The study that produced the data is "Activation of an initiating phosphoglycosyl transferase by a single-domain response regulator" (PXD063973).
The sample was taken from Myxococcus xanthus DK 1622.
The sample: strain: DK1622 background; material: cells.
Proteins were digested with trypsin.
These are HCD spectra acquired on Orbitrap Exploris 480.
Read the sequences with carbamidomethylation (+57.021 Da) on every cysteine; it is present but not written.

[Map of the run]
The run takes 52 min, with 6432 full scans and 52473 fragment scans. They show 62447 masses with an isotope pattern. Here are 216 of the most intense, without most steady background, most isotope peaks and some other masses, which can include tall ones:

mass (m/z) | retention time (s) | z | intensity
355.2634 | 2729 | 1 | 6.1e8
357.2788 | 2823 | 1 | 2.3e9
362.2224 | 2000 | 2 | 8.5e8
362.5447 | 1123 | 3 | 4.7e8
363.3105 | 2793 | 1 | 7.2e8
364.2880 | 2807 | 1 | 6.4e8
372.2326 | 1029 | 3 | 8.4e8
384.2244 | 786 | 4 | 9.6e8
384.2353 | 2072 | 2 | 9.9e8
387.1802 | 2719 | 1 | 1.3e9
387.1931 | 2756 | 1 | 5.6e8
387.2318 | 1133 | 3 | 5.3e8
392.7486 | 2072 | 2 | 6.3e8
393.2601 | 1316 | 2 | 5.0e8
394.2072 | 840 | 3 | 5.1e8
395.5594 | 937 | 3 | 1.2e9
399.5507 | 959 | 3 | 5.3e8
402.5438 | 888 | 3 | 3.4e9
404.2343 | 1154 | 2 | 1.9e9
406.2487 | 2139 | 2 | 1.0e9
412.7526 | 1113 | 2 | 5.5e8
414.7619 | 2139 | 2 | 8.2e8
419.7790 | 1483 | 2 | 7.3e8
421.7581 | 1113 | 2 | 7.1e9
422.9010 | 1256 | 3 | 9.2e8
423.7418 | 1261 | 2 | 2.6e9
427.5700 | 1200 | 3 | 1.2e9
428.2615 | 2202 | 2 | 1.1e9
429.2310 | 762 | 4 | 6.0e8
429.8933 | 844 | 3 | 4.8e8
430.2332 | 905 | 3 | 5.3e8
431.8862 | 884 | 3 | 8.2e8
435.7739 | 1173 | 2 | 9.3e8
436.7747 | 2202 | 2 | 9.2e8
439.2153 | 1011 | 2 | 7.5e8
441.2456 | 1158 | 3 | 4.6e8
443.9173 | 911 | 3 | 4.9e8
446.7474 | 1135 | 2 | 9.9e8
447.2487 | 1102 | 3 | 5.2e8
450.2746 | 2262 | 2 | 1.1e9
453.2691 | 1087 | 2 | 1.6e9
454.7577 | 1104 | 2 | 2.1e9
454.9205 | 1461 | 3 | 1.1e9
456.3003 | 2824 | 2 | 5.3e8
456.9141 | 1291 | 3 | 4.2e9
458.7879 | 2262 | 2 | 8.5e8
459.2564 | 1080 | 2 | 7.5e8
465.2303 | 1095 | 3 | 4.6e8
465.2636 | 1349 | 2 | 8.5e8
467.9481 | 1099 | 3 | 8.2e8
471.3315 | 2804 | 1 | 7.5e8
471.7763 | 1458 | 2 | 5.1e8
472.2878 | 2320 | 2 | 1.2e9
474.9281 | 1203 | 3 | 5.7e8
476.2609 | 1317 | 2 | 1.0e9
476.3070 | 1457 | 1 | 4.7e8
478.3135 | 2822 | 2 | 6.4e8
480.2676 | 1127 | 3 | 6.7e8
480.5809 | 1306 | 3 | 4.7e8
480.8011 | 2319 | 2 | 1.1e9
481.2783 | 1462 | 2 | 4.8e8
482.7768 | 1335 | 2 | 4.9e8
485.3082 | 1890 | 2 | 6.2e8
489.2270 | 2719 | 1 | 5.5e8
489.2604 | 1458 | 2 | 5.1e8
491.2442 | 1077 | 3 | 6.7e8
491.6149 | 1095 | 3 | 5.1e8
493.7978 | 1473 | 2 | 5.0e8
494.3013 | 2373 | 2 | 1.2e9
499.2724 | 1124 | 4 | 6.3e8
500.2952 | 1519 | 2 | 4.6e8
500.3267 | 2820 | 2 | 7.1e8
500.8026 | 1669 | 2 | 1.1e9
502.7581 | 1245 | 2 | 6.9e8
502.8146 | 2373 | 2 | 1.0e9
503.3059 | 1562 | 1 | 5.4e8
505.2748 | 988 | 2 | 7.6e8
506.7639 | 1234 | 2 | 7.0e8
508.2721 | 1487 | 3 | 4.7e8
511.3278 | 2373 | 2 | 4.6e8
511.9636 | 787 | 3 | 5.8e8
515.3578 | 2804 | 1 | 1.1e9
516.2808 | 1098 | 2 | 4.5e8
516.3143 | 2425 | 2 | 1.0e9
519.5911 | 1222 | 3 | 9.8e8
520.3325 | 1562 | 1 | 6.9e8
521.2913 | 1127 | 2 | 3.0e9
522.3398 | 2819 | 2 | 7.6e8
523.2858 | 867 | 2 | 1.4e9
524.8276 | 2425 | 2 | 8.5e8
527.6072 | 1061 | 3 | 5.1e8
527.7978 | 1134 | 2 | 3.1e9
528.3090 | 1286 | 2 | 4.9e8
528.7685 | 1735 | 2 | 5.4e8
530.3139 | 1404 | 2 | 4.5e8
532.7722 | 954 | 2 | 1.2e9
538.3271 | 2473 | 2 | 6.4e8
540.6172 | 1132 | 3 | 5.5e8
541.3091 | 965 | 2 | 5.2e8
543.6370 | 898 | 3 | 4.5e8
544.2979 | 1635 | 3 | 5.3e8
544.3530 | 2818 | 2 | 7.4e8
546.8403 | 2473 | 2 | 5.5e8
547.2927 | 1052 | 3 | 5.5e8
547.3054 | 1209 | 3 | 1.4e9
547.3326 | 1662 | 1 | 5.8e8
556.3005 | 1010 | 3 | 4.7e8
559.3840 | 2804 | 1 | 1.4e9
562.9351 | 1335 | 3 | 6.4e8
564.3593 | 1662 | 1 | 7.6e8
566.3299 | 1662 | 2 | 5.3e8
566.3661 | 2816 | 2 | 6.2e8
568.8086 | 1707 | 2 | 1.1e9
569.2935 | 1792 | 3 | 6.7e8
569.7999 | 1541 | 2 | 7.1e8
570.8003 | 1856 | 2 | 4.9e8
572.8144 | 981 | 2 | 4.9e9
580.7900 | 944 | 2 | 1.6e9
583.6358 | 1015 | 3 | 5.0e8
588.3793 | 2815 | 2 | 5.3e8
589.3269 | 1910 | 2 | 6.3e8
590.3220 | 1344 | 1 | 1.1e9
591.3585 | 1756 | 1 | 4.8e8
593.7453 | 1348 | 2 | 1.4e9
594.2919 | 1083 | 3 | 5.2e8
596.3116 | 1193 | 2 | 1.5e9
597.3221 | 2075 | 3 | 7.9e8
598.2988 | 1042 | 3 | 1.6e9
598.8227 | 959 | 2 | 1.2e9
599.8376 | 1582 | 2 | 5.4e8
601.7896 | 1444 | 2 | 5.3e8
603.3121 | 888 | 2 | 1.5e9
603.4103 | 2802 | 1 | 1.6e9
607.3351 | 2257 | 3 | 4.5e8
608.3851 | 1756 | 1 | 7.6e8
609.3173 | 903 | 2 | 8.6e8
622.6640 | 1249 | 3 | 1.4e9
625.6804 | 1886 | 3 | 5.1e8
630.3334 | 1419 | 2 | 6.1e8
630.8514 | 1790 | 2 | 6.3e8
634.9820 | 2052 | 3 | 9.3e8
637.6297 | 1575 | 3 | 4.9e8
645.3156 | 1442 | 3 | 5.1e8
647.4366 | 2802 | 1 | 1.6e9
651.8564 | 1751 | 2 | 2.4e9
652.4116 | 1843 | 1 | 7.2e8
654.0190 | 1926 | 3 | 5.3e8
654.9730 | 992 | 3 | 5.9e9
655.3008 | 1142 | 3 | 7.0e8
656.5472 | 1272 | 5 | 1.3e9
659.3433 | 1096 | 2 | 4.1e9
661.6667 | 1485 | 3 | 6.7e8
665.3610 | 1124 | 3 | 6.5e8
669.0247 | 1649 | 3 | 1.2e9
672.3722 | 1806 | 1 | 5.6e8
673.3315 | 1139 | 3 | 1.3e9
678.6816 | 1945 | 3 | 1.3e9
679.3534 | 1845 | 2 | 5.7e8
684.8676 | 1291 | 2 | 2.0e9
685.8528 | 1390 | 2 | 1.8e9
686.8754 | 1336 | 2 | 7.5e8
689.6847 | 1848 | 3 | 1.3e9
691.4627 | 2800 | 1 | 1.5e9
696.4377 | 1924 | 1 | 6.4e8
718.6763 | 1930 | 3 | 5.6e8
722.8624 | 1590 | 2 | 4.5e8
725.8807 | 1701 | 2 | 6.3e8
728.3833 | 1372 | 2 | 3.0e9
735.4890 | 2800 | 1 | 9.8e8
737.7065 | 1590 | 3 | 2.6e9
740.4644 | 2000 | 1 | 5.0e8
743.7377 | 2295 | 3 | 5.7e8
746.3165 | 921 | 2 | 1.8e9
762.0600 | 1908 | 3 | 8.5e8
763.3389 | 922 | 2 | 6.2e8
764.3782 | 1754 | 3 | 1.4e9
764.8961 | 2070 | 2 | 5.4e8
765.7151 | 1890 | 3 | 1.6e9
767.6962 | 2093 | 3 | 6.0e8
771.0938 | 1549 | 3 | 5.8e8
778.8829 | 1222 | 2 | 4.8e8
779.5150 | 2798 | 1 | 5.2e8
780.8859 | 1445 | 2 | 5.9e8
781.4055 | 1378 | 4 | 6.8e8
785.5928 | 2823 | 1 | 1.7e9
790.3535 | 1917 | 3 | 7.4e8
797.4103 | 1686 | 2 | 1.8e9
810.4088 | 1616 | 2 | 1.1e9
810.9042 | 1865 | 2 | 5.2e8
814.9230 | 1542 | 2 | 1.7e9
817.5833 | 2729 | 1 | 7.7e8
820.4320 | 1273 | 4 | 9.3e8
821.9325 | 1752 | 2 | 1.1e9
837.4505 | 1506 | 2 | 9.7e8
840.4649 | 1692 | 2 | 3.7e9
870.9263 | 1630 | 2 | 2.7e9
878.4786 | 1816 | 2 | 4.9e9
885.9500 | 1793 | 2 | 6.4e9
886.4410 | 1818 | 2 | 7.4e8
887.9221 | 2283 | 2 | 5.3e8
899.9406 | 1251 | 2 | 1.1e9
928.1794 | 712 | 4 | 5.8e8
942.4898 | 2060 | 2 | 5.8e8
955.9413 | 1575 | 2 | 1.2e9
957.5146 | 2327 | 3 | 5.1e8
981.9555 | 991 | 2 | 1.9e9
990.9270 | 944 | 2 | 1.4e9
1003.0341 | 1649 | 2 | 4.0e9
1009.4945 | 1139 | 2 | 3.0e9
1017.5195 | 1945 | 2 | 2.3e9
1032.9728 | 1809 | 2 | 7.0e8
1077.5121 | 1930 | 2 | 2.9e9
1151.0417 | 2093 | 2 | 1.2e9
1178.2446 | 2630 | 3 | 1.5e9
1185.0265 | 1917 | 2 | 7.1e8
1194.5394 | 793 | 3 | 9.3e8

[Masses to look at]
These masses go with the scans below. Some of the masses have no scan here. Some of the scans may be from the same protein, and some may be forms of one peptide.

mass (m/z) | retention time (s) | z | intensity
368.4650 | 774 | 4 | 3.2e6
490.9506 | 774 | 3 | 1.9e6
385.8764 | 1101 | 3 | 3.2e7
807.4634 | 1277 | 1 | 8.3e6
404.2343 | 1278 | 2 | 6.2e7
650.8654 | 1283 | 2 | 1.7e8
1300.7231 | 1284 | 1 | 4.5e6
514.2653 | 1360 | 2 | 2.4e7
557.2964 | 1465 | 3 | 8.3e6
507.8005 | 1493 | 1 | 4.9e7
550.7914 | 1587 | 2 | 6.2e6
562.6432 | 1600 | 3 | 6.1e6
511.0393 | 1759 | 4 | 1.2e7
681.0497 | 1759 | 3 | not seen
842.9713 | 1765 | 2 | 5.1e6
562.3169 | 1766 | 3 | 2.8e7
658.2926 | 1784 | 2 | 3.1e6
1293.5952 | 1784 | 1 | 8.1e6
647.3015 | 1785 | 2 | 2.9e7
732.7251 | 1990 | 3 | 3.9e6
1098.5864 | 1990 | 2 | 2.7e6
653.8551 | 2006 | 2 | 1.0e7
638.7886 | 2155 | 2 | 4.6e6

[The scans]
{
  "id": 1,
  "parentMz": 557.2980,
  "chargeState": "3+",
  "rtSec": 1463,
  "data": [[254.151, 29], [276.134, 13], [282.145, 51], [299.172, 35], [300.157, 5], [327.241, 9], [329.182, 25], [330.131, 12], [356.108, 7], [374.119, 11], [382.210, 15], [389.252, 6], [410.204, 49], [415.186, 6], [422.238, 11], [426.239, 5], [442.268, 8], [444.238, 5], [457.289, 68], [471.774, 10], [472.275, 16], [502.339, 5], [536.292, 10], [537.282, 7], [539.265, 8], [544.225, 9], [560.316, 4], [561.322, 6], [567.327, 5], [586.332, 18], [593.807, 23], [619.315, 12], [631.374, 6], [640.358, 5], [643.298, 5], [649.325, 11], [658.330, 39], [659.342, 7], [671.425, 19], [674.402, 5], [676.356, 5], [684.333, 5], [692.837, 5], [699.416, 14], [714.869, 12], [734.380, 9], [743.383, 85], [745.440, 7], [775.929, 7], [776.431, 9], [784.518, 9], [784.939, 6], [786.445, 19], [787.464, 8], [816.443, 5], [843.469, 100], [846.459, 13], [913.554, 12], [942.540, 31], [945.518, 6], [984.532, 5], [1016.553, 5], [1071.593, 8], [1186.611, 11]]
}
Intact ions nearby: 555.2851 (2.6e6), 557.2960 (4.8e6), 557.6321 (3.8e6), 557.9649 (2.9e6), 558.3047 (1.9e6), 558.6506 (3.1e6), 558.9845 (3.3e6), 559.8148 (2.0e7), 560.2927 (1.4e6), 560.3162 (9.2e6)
Sequence: ALGLEDEVGSLEPGKR (99%)
Source protein: Amidohydrolase domain protein (MXAN_5705, Q1D0I0)
Fragment matches:
- 843.469: y8
- 743.383: y14²⁺
- 457.289: y4
- 282.145: internal GLE-H2O
- 658.330: y12²⁺
- 942.540: y9
- 593.807: y11²⁺
- 786.445: y7
- 586.332: y5
- 699.416: y6
- 714.869: y13²⁺
- 422.238: y8²⁺
- 1186.611: y11
- 649.325: y12-H2O²⁺
- 374.119: internal EDE
- 471.774: y9²⁺
- 536.292: y10²⁺
- 734.380: y14-H2O²⁺
- 356.108: internal EDE-H2O
- 415.186: internal GLED
- 300.157: internal GLE

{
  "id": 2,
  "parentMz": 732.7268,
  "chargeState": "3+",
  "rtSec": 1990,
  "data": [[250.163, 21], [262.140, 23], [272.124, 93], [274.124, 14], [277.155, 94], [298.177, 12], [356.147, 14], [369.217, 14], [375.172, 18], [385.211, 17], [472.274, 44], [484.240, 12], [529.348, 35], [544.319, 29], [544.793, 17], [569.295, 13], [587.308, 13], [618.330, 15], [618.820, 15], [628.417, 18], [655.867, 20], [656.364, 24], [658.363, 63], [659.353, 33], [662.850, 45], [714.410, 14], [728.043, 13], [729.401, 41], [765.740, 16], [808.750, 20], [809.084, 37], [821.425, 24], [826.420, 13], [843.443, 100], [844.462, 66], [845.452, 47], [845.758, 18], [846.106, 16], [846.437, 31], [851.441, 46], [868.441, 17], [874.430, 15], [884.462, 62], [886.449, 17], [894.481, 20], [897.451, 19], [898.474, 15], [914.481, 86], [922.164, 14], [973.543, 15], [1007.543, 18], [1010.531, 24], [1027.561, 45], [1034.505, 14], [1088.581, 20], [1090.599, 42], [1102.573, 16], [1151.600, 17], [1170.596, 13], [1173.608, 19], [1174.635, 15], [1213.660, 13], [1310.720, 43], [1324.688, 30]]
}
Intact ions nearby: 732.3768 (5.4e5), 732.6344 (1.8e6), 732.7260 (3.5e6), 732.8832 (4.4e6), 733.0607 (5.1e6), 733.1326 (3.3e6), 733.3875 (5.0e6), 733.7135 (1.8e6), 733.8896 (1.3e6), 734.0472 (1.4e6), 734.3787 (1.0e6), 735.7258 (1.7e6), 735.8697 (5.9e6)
Sequence: DGVLTTLDAPSVLANANAQVAR (99%)
Source protein: Amidohydrolase domain protein (MXAN_5705, Q1D0I0)
Fragment matches:
- 843.443: y8
- 272.124: b3
- 914.481: y9
- 658.363: y6
- 1027.561: y10
- 1310.720: y13
- 729.401: y7
- 544.319: y5
- 1010.531: y10-NH3
- 656.364: y13²⁺ 13C
- 655.867: y13²⁺
- 897.451: y9-NH3
- 1151.600: b12-H2O
- 886.449: b9
- 385.211: b4
- 868.441: b9-H2O
- 826.420: y8-NH3
- 587.308: b6
- 1213.660: y12
- 569.295: b6-H2O

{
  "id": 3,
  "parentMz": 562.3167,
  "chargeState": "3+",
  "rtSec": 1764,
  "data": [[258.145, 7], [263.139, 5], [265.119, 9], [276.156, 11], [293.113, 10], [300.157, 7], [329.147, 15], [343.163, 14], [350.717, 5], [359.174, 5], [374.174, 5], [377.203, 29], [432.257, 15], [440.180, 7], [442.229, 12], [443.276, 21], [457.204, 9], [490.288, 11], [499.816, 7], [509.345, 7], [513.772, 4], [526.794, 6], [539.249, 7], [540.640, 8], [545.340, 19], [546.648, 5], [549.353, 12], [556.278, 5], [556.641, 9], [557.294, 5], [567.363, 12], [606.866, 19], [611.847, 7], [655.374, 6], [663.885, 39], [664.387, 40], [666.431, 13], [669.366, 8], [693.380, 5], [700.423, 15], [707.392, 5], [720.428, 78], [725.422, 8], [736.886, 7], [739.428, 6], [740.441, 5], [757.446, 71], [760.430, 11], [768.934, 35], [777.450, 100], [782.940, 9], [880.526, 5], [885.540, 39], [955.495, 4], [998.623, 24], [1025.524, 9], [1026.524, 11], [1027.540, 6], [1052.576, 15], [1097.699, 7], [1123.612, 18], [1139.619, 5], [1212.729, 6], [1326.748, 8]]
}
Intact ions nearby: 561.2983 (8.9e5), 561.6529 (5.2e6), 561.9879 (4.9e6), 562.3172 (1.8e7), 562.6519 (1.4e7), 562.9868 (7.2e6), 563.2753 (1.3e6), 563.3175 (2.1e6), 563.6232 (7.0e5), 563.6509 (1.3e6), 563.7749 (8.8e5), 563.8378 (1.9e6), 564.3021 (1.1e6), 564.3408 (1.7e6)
Sequence: MNLNDVIKGPLITEK (99%)
Source protein: Large ribosomal subunit protein uL23 (rplW, Q1D773)
Fragment matches:
- 777.450: y14²⁺
- 720.428: y13²⁺
- 757.446: y7
- 664.387: y12²⁺ 13C
- 663.885: y12²⁺
- 885.540: y8
- 768.934: y14-NH3²⁺
- 377.203: y3
- 998.623: y9
- 443.276: y8²⁺
- 606.866: y11²⁺
- 329.147: internal NDV
- 700.423: y6
- 343.163: internal LND
- 442.229: internal LNDV
- 549.353: y10²⁺
- 490.288: y4
- 276.156: y2
- 457.204: internal NLND
- 556.641: precursor-NH3³⁺
- 1326.748: y12
- 499.816: y9²⁺
- 258.145: y2-H2O
- 1097.699: y10
- 1212.729: y11
- 739.428: y7-H2O
- 655.374: y12-NH3²⁺
- 350.717: y6²⁺
- 359.174: b3

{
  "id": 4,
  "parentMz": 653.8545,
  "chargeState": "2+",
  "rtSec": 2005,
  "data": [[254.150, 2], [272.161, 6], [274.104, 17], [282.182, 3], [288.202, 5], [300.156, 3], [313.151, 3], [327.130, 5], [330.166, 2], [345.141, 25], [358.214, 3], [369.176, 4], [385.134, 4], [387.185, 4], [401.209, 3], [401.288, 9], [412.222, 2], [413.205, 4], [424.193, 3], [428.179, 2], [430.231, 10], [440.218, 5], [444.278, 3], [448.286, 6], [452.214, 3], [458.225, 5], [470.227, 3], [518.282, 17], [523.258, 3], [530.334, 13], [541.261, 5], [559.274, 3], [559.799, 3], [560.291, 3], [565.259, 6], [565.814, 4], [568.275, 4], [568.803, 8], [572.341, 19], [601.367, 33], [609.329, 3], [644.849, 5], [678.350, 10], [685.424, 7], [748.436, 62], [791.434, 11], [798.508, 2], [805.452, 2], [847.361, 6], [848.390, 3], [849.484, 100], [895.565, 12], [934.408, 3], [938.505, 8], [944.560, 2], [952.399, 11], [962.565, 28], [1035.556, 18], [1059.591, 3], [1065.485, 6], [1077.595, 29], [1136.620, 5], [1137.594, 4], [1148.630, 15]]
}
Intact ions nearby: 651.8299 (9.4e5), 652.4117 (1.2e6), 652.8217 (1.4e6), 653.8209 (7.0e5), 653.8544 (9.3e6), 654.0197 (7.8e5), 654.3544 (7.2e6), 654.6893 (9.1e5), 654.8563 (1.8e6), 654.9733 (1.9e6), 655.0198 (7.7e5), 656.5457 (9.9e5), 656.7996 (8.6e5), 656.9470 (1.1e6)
Sequence: ASADLTFAELIR (99%)
Source protein: Amidohydrolase domain protein (MXAN_5705, Q1D0I0)
Fragment matches:
- 849.484: y7
- 748.436: y6
- 601.367: y5
- 1077.595: y9
- 962.565: y8
- 345.141: b4
- 274.104: internal SAD
- 1148.630: y10
- 530.334: y4
- 430.231: a5
- 401.288: y3
- 644.849: precursor-H2O²⁺
- 541.261: b6-H2O
- 440.218: b5-H2O
- 327.130: b4-H2O
- 458.225: b5
- 288.202: y2
- 565.814: y10-H2O²⁺
- 387.185: internal SADL
- 609.329: y11-H2O²⁺
- 300.156: internal ADL
- 1059.591: y9-H2O
- 559.274: b6
- 330.166: internal DLT
- 944.560: y8-H2O
Looks chimeric with: KYEFPGDDIPIIPGSALK [z=3] - b4 568.275, y6 572.341, y7 685.424, y8 798.508, y9 895.565, b9 1065.485

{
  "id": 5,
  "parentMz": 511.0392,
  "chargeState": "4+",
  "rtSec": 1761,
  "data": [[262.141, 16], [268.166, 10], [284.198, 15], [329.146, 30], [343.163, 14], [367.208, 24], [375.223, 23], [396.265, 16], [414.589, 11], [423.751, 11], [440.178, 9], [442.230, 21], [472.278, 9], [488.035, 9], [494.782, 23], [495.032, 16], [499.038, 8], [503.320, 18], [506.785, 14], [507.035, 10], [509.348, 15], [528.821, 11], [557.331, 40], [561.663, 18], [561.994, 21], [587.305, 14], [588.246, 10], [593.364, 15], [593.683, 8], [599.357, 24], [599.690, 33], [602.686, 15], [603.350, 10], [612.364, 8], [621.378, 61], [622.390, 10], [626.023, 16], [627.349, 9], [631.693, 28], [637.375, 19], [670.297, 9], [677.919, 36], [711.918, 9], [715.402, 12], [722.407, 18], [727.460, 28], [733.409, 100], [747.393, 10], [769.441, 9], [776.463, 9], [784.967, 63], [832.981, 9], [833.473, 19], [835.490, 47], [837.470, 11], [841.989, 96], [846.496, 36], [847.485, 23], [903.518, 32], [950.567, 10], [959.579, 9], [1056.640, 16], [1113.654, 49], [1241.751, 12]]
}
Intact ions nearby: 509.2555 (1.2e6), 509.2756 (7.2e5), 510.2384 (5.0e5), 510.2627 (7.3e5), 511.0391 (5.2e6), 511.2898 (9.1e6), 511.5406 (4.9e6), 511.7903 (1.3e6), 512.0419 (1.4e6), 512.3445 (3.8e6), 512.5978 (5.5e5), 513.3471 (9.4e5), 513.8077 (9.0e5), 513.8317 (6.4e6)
Compared with scan 3, the neutral mass is about 356.20 Da heavier. Shifted by that mass, divided by the ion's charge: that scan's y3 to 733.409 (y6 here), y4 to 846.496 (y7 here), y6 to 1056.640 (y9 here), y6²⁺ to 528.821 (y9²⁺ here), y7 to 1113.654 (y10 here).
Sequence: MNLNDVIKGPLITEKLDK (99%)
Source protein: Large ribosomal subunit protein uL23 (rplW, Q1D773)
Fragment matches:
- 733.409: y6
- 841.989: y15²⁺
- 784.967: y14²⁺
- 621.378: y11²⁺
- 1113.654: y10
- 557.331: y10²⁺
- 677.919: y12²⁺
- 846.496: y7
- 599.690: y16³⁺ 13C
- 329.146: internal NDV
- 727.460: y13²⁺
- 367.208: y6²⁺
- 599.357: y16³⁺
- 375.223: y3
- 442.230: internal LNDV
- 561.994: y15³⁺ 13C
- 637.375: y17³⁺
- 833.473: y15-NH3²⁺
- 561.663: y15³⁺
- 503.320: y4
- 1056.640: y9
- 262.141: y2
- 506.785: precursor-NH3⁴⁺
- 343.163: internal LND
- 1241.751: y11
- 715.402: y6-H2O
- 414.589: y11³⁺
- 528.821: y9²⁺
- 423.751: y7²⁺
- 507.035: precursor-NH3⁴⁺ 13C
- 588.246: b5
- 268.166: internal GPL
- 959.579: y8
- 832.981: y15-H2O²⁺
- 472.278: internal ITEK

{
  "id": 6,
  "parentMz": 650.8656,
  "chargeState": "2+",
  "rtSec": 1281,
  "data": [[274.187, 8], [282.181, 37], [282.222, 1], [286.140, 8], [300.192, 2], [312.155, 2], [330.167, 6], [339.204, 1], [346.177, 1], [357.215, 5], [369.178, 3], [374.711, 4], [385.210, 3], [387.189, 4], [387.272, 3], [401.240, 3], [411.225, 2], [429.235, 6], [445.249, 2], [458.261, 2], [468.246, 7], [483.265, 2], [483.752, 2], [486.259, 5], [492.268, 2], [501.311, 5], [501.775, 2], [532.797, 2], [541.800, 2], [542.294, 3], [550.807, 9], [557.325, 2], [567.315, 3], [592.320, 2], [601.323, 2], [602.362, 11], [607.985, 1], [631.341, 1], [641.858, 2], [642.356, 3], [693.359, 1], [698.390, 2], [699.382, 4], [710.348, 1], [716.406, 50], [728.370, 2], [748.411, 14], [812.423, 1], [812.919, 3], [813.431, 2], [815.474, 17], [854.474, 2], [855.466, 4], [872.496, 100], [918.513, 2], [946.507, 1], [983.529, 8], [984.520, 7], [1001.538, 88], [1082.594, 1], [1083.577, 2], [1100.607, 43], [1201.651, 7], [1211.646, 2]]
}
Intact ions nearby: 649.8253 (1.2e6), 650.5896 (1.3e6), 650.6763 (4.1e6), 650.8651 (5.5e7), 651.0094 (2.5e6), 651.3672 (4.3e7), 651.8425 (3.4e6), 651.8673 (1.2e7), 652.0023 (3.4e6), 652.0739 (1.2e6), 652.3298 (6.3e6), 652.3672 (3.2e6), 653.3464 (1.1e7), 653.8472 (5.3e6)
Sequence: VTVEGVNTNIVR (99%)
Source protein: Large ribosomal subunit protein uL23 (rplW, Q1D773)
Fragment matches:
- 872.496: y8
- 1001.538: y9
- 716.406: y6
- 1100.607: y10
- 282.181: b3-H2O
- 815.474: y7
- 602.362: y5
- 550.807: y10²⁺
- 274.187: y2
- 286.140: internal VEG
- 983.529: y9-H2O
- 468.246: b5-H2O
- 984.520: y9-NH3
- 1201.651: y11
- 330.167: internal TVE
- 429.235: b4
- 501.311: y4
- 486.259: b5
- 855.466: y8-NH3
- 699.382: y6-NH3
- 387.189: internal TVEG
- 401.240: a4
- 542.294: y10-NH3²⁺
- 385.210: internal VEGV
- 387.272: y3
- 642.356: precursor-NH3²⁺
- 567.315: b6-H2O
- 411.225: b4-H2O
- 300.192: b3
- 641.858: precursor-H2O²⁺
- 541.800: y10-H2O²⁺
- 592.320: y11-H2O²⁺
- 492.268: y9-H2O²⁺
- 458.261: a5
- 312.155: internal TVE-H2O
- 698.390: y6-H2O
- 1083.577: y10-NH3
- 1082.594: y10-H2O
Looks chimeric with: VM[Oxidation]VVVSDTGQGIPPEHLR [z=3] - b3 346.177, b4 445.249, y6 748.411, y8 918.513

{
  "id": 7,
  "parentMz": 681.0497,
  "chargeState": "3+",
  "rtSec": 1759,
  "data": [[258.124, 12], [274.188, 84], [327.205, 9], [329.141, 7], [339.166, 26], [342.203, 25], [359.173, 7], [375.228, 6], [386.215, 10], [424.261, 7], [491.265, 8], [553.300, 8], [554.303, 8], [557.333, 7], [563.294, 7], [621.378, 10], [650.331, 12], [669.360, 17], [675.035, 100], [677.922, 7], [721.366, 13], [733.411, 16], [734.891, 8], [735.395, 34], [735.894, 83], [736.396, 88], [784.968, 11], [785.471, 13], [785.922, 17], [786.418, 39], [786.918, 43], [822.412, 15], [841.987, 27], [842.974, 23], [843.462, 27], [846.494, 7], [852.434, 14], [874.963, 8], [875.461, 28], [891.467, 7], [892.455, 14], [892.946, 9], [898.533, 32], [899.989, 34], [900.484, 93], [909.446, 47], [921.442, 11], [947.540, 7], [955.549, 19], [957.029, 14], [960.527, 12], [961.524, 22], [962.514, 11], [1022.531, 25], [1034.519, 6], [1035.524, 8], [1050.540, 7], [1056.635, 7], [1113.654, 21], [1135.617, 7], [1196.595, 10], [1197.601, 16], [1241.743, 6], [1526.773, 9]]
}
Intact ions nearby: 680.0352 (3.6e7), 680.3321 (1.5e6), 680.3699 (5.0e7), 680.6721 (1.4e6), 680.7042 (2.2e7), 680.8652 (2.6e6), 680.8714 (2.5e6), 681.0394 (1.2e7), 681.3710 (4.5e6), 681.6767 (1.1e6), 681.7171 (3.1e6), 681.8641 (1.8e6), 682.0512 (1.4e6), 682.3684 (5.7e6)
The same neutral mass as scan 5, in a different charge state and at about the same time. The peaks in common include scan 5's y9, y10, y10²⁺, y11, y11²⁺, y12²⁺, y14²⁺ and y15²⁺.
Sequence: MNLNDVIKGPLITEKLDK (99%)
Source protein: Large ribosomal subunit protein uL23 (rplW, Q1D773)
Fragment matches:
- 898.533: y16²⁺
- 841.987: y15²⁺
- 1113.654: y10
- 955.549: y17²⁺
- 733.411: y6
- 785.471: y14²⁺ 13C
- 784.968: y14²⁺
- 621.378: y11²⁺
- 846.494: y7
- 359.173: b3
- 677.922: y12²⁺
- 557.333: y10²⁺
- 1056.635: y9
- 1241.743: y11
- 375.228: y3

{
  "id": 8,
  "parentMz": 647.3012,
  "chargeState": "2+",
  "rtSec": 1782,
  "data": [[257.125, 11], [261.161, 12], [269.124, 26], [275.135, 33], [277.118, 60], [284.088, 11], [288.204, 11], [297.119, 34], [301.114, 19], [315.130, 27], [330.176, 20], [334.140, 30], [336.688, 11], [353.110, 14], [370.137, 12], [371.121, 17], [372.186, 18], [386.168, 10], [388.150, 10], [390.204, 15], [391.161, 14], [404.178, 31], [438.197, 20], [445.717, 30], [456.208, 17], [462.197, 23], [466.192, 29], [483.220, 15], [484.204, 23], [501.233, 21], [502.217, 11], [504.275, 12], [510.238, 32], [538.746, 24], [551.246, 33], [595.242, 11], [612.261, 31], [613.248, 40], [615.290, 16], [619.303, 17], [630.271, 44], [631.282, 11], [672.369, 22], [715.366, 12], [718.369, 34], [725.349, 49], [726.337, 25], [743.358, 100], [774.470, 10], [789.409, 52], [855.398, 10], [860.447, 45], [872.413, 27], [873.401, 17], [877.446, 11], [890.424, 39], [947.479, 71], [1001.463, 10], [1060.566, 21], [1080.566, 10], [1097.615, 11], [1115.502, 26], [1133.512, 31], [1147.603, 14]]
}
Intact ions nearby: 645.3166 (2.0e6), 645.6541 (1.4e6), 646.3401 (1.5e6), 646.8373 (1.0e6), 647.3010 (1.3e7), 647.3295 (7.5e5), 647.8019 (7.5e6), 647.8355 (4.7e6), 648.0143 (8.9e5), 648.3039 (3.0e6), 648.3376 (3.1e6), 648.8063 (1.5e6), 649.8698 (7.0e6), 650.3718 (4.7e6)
Sequence: QGDSIELFEGGAA (99%)
Source protein: Large ribosomal subunit protein uL23 (rplW, Q1D773)
Fragment matches:
- 743.358: b7
- 277.118: internal FE
- 725.349: b7-H2O
- 630.271: b6
- 613.248: b6-NH3
- 890.424: b8
- 275.135: y4
- 551.246: y6
- 1133.512: b11
- 404.178: y5
- 612.261: b6-H2O
- 334.140: internal FEG
- 315.130: internal EGGA
- 872.413: b8-H2O
- 1115.502: b11-H2O
- 726.337: b7-NH3
- 484.204: b5-NH3
- 501.233: b5
- 301.114: b3
- 371.121: b4-NH3
- 873.401: b8-NH3
- 390.204: internal ELF
- 483.220: b5-H2O
- 391.161: internal FEGG
- 715.366: a7
- 370.137: b4-H2O
- 261.161: internal LF
- 257.125: y4-H2O
- 284.088: b3-NH3
- 1001.463: b9-H2O
- 386.168: y5-H2O
- 388.150: b4
Looks chimeric with: FSLSAAVDESLR [z=2] - y2 288.204, y4 504.275, y5 619.303, y6 718.369, y7 789.409, y8 860.447, y9 947.479, y10 1060.566, y11 1147.603

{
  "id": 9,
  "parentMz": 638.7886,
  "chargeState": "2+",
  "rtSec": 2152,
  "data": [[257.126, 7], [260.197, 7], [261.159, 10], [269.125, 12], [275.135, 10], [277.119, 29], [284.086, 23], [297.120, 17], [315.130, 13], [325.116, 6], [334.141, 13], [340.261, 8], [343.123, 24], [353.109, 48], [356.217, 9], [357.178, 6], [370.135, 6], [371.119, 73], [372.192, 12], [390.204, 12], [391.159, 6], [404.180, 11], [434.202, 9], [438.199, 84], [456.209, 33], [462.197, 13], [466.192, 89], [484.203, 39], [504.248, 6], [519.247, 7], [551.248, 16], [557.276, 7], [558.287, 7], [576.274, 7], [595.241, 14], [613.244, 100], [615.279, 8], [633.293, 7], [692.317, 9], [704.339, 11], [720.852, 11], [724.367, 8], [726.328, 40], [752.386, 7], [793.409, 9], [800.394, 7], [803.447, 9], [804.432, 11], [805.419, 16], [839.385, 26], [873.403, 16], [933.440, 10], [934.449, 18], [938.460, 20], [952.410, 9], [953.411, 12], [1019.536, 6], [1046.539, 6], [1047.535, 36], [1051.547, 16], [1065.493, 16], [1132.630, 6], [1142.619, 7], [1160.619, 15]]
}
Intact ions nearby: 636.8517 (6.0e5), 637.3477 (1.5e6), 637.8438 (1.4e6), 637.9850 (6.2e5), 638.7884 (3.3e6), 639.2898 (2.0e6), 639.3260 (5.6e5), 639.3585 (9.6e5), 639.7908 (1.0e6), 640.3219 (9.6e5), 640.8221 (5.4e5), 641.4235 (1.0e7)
Relative to scan 8, this peptide measures about 17.03 Da lighter. Recurring here: that scan's y4, y5 and y6. Moved by the same mass: that scan's b3 to 284.086, b4 to 371.119, b5 to 484.203, b6 to 613.244, b7 to 726.328.
Sequence: [Gln->pyro-Glu]-QGDSIELFEGGAA (99%)
Source protein: Large ribosomal subunit protein uL23 (rplW, Q1D773)
Fragment matches:
- 613.244: b6
- 466.192: b5-H2O
- 371.119: b4
- 353.109: b4-H2O
- 726.328: b7
- 484.203: b5
- 456.209: a5
- 277.119: internal FE
- 343.123: a4
- 284.086: b3
- 873.403: b8
- 551.248: y6
- 595.241: b6-H2O
- 315.130: internal EGGA
- 334.141: internal FEG
- 372.192: internal ELF-H2O
- 390.204: internal ELF
- 404.180: y5
- 275.135: y4
- 261.159: internal LF
- 356.217: internal IEL
- 257.126: y4-H2O
- 519.247: internal ELFE
- 391.159: internal FEGG

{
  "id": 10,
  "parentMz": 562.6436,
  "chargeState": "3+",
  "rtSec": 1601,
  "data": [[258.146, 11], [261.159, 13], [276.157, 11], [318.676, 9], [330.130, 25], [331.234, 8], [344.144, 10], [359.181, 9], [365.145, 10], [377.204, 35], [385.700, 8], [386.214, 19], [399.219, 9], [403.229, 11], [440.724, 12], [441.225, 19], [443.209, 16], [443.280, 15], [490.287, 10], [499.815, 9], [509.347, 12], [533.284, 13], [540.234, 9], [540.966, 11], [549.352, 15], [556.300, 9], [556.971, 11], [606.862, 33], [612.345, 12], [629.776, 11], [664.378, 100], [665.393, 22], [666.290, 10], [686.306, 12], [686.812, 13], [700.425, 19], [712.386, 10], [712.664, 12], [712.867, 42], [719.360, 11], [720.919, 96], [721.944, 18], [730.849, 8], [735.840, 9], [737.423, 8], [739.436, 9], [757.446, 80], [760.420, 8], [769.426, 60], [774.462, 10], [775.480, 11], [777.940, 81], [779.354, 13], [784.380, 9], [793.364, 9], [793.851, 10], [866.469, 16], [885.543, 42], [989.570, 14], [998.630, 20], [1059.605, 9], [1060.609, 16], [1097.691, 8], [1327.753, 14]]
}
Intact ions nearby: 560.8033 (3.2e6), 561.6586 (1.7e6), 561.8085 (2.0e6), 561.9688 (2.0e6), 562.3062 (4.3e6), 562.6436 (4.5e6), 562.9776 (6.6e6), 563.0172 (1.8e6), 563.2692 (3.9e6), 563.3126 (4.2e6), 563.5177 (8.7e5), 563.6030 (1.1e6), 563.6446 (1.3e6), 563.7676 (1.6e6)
Compared with scan 3, the neutral mass is about 0.98 Da heavier. Shared peaks include scan 3's y7, y8, y8²⁺, y9, y9²⁺, y10, y10²⁺ and y11²⁺. Moved by the same mass, divided by the ion's charge: scan 3's y12 to 1327.753, y12²⁺ to 664.378, y13²⁺ to 720.919, y14²⁺ to 777.940.
Sequence: MNLN[Deamidated]DVIKGPLITEK (99%)
Source protein: Large ribosomal subunit protein uL23 (rplW, Q1D773)
Fragment matches:
- 664.378: y12²⁺
- 720.919: y13²⁺
- 777.940: y14²⁺
- 757.446: y7
- 769.426: y14-NH3²⁺
- 885.543: y8
- 377.204: y3
- 606.862: y11²⁺
- 330.130: internal N[Deamidated]DV
- 998.630: y9
- 700.425: y6
- 443.280: y8²⁺
- 549.352: y10²⁺
- 1327.753: y12
- 556.971: precursor-NH3³⁺
- 258.146: y2-H2O
- 276.157: y2
- 490.287: y4
- 344.144: internal LN[Deamidated]D
- 499.815: y9²⁺
- 739.436: y7-H2O
- 359.181: b3
- 1097.691: y10

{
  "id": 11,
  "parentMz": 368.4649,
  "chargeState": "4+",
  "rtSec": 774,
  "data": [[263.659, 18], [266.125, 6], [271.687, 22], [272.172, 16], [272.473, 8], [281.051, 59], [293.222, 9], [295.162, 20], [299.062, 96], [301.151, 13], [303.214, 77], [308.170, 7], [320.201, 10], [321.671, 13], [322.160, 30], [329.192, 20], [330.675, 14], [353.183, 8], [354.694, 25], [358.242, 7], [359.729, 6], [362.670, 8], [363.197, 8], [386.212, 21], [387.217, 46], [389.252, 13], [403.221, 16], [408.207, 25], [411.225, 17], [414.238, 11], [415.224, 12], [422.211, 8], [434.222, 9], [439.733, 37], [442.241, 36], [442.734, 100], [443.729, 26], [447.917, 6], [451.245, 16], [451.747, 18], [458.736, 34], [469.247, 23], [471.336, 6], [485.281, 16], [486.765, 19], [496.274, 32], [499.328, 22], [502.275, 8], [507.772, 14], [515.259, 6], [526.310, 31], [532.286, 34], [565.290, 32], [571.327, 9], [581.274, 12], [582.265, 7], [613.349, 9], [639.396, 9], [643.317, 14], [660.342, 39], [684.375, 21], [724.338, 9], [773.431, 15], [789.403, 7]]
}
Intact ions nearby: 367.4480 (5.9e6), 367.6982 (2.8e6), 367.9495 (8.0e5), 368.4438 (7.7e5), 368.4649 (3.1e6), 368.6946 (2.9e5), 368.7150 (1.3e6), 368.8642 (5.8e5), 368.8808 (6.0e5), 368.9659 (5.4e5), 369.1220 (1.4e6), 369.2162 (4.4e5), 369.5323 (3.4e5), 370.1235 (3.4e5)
Sequence: LKGSLAQLQNDKR (99%)
Source protein: TPR domain protein (MXAN_3736, Q1D602)
Fragment matches:
- 442.734: y7-NH3²⁺
- 303.214: y2
- 387.217: y6²⁺
- 660.342: y5
- 442.241: y7-H2O²⁺
- 532.286: y4
- 322.160: y5-NH3²⁺
- 499.328: b5
- 486.765: y8²⁺
- 451.747: y7²⁺ 13C
- 451.245: y7²⁺
- 773.431: y6
- 330.675: y5²⁺
- 643.317: y5-NH3
- 321.671: y5-H2O²⁺
- 308.170: y11⁴⁺
- 515.259: y4-NH3
Looks chimeric with: LLGHAQVGPGR [z=3] - y3 329.192, y4 386.212, y5 485.281, y7 684.375

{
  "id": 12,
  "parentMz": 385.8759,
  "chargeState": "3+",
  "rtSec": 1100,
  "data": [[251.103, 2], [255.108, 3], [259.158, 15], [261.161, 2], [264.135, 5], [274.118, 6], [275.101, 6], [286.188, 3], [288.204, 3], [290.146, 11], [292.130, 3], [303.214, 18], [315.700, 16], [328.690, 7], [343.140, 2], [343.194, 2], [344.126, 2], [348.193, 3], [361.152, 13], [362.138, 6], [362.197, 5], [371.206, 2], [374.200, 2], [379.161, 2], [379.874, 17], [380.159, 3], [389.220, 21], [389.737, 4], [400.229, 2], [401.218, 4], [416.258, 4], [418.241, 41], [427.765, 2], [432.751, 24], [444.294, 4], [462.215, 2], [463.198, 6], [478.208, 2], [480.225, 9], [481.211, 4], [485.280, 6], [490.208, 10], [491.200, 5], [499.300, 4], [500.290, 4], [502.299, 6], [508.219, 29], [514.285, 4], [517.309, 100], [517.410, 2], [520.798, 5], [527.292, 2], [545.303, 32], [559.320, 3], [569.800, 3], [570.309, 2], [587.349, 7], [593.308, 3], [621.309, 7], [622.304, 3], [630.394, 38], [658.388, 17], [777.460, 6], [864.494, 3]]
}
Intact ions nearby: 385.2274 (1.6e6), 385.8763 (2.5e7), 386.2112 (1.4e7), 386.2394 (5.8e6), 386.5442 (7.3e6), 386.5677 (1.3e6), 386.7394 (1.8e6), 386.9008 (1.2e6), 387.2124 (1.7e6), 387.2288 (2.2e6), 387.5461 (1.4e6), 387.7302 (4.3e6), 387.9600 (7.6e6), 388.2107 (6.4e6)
Sequence: QYSFIVDRK (99%)
Source protein: Large ribosomal subunit protein uL23 (rplW, Q1D773)
Fragment matches:
- 517.309: y4
- 418.241: y3
- 630.394: y5
- 508.219: b4-H2O
- 432.751: y7²⁺
- 303.214: y2
- 379.874: precursor-H2O³⁺
- 315.700: y5²⁺
- 259.158: y4²⁺
- 361.152: b3-H2O
- 621.309: b5-H2O
- 274.118: b2-H2O
- 275.101: b2-NH3
- 777.460: y6
- 362.138: b3-NH3
- 264.135: a2
- 499.300: y4-H2O
- 514.285: y8²⁺
- 401.218: y3-NH3
- 292.130: b2
- 348.193: internal SFI
- 864.494: y7
- 286.188: y2-NH3
- 400.229: y3-H2O
- 343.194: y8³⁺
- 371.206: internal VDR
- 261.161: internal FI
- 251.103: internal YS
- 379.161: b3

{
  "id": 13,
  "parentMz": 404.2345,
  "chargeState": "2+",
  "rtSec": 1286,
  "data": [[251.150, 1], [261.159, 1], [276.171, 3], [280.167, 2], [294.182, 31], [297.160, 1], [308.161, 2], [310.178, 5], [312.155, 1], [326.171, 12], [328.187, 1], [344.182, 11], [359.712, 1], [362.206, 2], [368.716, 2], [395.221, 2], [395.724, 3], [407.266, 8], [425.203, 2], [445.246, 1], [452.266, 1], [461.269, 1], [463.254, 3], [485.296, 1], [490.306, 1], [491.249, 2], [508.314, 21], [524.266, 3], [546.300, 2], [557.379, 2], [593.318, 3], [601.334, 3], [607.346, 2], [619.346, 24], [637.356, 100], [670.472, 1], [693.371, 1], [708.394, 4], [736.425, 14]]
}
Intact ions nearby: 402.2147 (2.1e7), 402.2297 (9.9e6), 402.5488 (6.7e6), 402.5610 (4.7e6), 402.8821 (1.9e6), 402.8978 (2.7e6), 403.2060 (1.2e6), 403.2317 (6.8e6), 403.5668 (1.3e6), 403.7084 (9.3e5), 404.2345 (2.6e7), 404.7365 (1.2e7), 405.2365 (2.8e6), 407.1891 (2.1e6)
Sequence: AVETLFK (99%)
Source protein: Large ribosomal subunit protein uL23 (rplW, Q1D773)
Fragment matches:
- 637.356: y5
- 294.182: y2
- 619.346: y5-H2O
- 508.314: y4
- 736.425: y6
- 326.171: internal ETL-H2O
- 344.182: internal ETL
- 407.266: y3
- 310.178: y5-H2O²⁺
- 276.171: y2-H2O
- 395.724: precursor-NH3²⁺
- 368.716: y6²⁺
- 491.249: internal ETLF
- 362.206: internal TLF
- 359.712: y6-H2O²⁺
- 261.159: internal LF
- 490.306: y4-H2O

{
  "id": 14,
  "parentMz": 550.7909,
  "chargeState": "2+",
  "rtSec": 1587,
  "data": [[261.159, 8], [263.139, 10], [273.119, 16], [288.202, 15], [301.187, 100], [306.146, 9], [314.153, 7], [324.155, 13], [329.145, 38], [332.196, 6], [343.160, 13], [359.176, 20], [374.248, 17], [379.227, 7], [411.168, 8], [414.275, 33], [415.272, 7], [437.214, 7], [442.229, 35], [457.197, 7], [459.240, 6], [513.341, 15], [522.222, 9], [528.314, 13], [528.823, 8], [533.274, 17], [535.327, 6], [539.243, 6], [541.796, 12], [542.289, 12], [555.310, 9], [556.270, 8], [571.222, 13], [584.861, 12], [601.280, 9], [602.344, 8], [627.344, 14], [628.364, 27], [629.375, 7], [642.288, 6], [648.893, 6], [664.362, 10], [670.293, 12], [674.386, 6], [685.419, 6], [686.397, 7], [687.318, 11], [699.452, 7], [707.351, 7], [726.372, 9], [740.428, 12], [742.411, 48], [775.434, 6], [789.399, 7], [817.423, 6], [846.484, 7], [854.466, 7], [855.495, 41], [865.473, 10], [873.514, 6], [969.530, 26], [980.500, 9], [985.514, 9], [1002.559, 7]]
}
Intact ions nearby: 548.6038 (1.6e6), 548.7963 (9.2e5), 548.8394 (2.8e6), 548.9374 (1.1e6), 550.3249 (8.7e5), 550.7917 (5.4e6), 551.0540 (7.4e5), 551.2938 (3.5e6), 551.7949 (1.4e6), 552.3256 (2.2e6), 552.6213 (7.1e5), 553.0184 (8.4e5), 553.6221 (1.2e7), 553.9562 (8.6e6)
Compared with scan 3, the neutral mass is about 584.36 Da lighter. The peaks in common include scan 3's b3. Moved by the same mass: that scan's y8 to 301.187 (y3 here), y10 to 513.341 (y5 here), y11 to 628.364 (y6 here).
Sequence: MNLNDVIKGP (99%)
Source protein: Large ribosomal subunit protein uL23 (rplW, Q1D773)
Fragment matches:
- 301.187: y3
- 742.411: y7
- 855.495: y8
- 329.145: internal NDV
- 442.229: internal LNDV
- 414.275: y4
- 628.364: y6
- 969.530: y9
- 359.176: b3
- 513.341: y5
- 571.222: b5-NH3
- 343.160: internal LND
- 541.796: precursor-H2O²⁺
- 542.289: precursor-NH3²⁺
- 670.293: b6-NH3
- 687.318: b6
- 985.514: b9

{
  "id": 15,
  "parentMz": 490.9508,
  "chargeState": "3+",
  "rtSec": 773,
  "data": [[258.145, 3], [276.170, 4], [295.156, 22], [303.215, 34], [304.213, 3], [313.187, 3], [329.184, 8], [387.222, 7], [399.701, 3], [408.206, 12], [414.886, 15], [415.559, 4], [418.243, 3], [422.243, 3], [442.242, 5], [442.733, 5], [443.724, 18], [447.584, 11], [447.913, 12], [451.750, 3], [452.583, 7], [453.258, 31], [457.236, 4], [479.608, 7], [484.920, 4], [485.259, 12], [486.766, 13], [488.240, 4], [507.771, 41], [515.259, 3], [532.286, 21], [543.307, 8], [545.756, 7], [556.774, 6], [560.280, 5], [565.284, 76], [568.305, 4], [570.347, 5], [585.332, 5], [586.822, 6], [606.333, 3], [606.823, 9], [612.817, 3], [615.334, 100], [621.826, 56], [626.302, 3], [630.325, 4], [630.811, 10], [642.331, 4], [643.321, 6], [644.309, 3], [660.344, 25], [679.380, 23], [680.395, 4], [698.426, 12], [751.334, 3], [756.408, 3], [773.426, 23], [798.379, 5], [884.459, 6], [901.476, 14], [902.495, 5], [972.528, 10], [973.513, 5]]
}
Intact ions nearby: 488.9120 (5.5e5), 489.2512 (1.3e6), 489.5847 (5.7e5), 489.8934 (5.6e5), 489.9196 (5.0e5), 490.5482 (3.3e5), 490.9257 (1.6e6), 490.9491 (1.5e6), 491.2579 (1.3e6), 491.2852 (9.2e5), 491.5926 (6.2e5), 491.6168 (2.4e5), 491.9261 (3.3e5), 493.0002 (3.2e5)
The same neutral mass as scan 11, in a different charge state and at about the same time. Shared peaks include that scan's y2, y4, y5, y6, y6²⁺ and y8²⁺.
Sequence: LKGSLAQLQNDKR (99%)
Source protein: TPR domain protein (MXAN_3736, Q1D602)
Fragment matches:
- 615.334: y11²⁺
- 303.215: y2
- 453.258: y12³⁺
- 660.344: y5
- 679.380: y12²⁺
- 773.426: y6
- 532.286: y4
- 901.476: y7
- 486.766: y8²⁺
- 698.426: b7
- 972.528: y8
- 606.823: y11-NH3²⁺
- 329.184: internal GSLA
- 543.307: y9²⁺
- 387.222: y6²⁺
- 643.321: y5-NH3
- 586.822: y10²⁺
- 884.459: y7-NH3
- 442.242: y7-H2O²⁺
- 442.733: y7-NH3²⁺
- 642.331: y5-H2O
- 258.145: internal GSL
- 606.333: y11-H2O²⁺
- 756.408: y6-NH3
- 418.243: y3
- 313.187: internal LAQ
- 515.259: y4-NH3

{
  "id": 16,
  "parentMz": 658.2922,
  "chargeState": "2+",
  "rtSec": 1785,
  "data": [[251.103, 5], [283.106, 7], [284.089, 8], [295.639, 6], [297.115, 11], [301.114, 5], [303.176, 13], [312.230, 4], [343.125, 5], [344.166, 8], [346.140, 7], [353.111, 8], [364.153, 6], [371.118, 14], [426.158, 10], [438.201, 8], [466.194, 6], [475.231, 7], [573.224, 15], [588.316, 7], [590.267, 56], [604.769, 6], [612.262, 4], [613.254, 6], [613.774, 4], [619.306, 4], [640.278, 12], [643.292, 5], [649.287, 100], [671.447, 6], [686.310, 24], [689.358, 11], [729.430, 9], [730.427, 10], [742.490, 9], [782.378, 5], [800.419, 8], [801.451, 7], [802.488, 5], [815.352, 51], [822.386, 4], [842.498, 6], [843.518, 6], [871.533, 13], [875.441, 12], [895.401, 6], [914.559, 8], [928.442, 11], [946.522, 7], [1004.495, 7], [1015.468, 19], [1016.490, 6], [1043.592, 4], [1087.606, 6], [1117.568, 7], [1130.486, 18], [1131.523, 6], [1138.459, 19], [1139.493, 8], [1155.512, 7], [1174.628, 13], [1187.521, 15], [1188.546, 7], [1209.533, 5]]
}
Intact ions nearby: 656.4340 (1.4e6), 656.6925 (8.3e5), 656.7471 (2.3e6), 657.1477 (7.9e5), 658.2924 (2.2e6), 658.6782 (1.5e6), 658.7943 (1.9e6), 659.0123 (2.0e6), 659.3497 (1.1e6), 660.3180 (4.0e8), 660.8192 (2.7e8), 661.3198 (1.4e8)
Compared with scan 8, the neutral mass is about 21.98 Da heavier. Shared peaks include that scan's b3. Shifted by that mass: scan 8's b11 to 1155.512, y5 to 426.158, y6 to 573.224.
Sequence: QGDSIELFEGGAA with a sodium ion in place of a proton (+21.982 Da) (unlocalised) (90%)
Source protein: Large ribosomal subunit protein uL23 (rplW, Q1D773)
Fragment matches:
- 649.287: precursor-H2O²⁺
- 815.352: y8
- 686.310: y7
- 1015.468: y10
- 1138.459: b11-NH3
- 1130.486: y11
- 573.224: y6
- 1187.521: y12
- 371.118: b4-NH3
- 928.442: y9
- 426.158: y5
- 284.089: b3-NH3
- 283.106: b3-H2O
- 1155.512: b11
- 613.254: b6-NH3
- 301.114: b3
- 612.262: b6-H2O

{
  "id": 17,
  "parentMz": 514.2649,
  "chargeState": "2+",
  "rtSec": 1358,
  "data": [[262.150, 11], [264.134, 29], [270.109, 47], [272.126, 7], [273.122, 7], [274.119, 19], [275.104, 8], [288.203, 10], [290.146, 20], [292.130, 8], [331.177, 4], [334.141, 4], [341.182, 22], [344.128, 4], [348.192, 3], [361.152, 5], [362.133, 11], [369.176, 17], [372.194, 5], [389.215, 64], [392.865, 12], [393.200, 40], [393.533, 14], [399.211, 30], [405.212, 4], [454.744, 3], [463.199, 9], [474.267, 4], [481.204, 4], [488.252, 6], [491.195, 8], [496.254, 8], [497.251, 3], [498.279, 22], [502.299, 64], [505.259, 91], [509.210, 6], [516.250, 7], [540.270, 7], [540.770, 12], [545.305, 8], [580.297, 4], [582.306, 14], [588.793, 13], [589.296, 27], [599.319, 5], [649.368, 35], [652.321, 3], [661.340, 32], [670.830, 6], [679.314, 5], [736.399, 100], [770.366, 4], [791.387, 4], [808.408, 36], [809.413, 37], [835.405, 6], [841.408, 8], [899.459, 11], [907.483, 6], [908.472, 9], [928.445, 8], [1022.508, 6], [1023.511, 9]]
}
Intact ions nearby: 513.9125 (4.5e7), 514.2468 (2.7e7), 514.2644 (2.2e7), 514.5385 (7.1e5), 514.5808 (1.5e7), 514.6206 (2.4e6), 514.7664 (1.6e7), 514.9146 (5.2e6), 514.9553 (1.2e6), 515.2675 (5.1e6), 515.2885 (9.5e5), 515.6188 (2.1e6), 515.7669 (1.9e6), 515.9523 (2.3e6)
Against scan 12, the neutral mass is about 128.09 Da lighter. Recurring here: that scan's b2. Shifted by that mass: that scan's y3 to 290.146 (y2 here), y4 to 389.215 (y3 here), y5 to 502.299 (y4 here), y6 to 649.368 (y5 here), y7 to 736.399 (y6 here).
Sequence: QYSFIVDR (99%)
Source protein: Large ribosomal subunit protein uL23 (rplW, Q1D773)
Fragment matches:
- 736.399: y6
- 505.259: precursor-H2O²⁺
- 389.215: y3
- 502.299: y4
- 649.368: y5
- 264.134: a2
- 290.146: y2
- 274.119: b2-H2O
- 899.459: y7
- 362.133: b3-NH3
- 292.130: b2
- 275.104: b2-NH3
- 273.122: y2-NH3
- 835.405: b7-H2O
- 361.152: b3-H2O
- 348.192: internal SFI
Looks chimeric with: EAYPGDVFYVHSR [z=3] - y2 262.150, y3 399.211, y4 498.279, y5 661.340, y6 808.408, y7 907.483, y8 1022.508

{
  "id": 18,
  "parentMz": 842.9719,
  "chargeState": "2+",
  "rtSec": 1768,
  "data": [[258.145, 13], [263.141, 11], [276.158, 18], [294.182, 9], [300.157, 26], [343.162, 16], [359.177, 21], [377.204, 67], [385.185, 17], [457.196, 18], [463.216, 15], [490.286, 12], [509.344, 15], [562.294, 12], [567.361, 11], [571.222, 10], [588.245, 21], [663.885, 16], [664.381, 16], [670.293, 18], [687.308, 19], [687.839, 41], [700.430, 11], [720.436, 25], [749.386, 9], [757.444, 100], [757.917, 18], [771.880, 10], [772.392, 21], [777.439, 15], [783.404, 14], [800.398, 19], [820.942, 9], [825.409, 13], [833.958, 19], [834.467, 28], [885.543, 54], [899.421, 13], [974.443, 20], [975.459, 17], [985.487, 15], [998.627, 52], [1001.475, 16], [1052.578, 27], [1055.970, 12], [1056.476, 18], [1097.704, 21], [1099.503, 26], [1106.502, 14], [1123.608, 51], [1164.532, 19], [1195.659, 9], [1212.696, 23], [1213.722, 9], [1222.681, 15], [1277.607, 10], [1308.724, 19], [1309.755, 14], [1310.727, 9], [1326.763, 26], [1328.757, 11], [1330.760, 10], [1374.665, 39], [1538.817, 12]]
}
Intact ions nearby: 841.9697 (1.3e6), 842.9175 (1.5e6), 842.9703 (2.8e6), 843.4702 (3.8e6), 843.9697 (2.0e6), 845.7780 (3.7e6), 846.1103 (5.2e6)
Same neutral mass as scan 3, at another charge and at about the same time. The peaks in common include that scan's y7, y8, y9, y10, y12, y12²⁺, y13²⁺ and y14²⁺.
Sequence: MNLNDVIKGPLITEK (99%)
Source protein: Large ribosomal subunit protein uL23 (rplW, Q1D773)
Fragment matches:
- 757.444: y7
- 377.204: y3
- 885.543: y8
- 998.627: y9
- 834.467: precursor-NH3²⁺
- 1326.763: y12
- 720.436: y13²⁺
- 1212.696: y11
- 359.177: b3
- 588.245: b5
- 1097.704: y10
- 833.958: precursor-H2O²⁺
- 800.398: b7
- 687.308: b6
- 1308.724: b12
- 670.293: b6-NH3
- 276.158: y2
- 664.381: y12²⁺ 13C
- 343.162: internal LND
- 663.885: y12²⁺
- 777.439: y14²⁺
- 1309.755: y12-NH3
- 258.145: y2-H2O
- 490.286: y4
- 1538.817: b14
- 700.430: y6
- 571.222: b5-NH3
- 1195.659: b11

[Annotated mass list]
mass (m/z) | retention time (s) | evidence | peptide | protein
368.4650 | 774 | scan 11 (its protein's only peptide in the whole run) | LKGSLAQLQNDKR | TPR domain protein (Q1D602) (rests on one peptide)
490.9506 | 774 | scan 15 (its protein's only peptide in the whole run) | LKGSLAQLQNDKR | TPR domain protein (Q1D602) (rests on one peptide)
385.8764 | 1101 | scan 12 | QYSFIVDRK | rplW
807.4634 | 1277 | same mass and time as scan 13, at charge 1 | AVETLFK | rplW
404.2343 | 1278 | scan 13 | AVETLFK | rplW
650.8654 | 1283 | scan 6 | VTVEGVNTNIVR | rplW
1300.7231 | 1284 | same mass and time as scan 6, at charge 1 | VTVEGVNTNIVR | rplW
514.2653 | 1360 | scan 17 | QYSFIVDR | rplW
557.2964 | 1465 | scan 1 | ALGLEDEVGSLEPGKR | Amidohydrolase domain protein (Q1D0I0)
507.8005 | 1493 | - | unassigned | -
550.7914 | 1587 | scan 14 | MNLNDVIKGP | rplW
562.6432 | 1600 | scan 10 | MNLN[Deamidated]DVIKGPLITEK | rplW
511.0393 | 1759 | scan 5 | MNLNDVIKGPLITEKLDK | rplW
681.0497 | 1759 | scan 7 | MNLNDVIKGPLITEKLDK | rplW
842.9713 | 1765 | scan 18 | MNLNDVIKGPLITEK | rplW
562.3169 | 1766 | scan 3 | MNLNDVIKGPLITEK | rplW
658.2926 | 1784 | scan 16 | QGDSIELFEGGAA + a sodium ion in place of a proton (+21.982 Da) (site open) | rplW
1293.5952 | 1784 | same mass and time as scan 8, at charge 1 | QGDSIELFEGGAA | rplW
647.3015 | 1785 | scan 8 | QGDSIELFEGGAA | rplW
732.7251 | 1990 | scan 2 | DGVLTTLDAPSVLANANAQVAR | Amidohydrolase domain protein (Q1D0I0)
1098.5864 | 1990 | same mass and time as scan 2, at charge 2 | DGVLTTLDAPSVLANANAQVAR | Amidohydrolase domain protein (Q1D0I0)
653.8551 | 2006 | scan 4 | ASADLTFAELIR | Amidohydrolase domain protein (Q1D0I0)
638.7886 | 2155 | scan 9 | [Gln->pyro-Glu]-QGDSIELFEGGAA | rplW

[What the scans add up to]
- Scans 1, 2 and 4: 3 peptides of Amidohydrolase domain protein (MXAN_5705, Q1D0I0). These scans cover residues 102-113, 354-369 and 415-436 of its 448 residues.
- Scans 3, 5, 6, 7, 8, 9, 10, 12, 13, 14, 16, 17 and 18: 8 peptides of Large ribosomal subunit protein uL23 (rplW, Q1D773). These scans cover residues 1-18, 25-33, 42-60 and 85-97 of its 97 residues.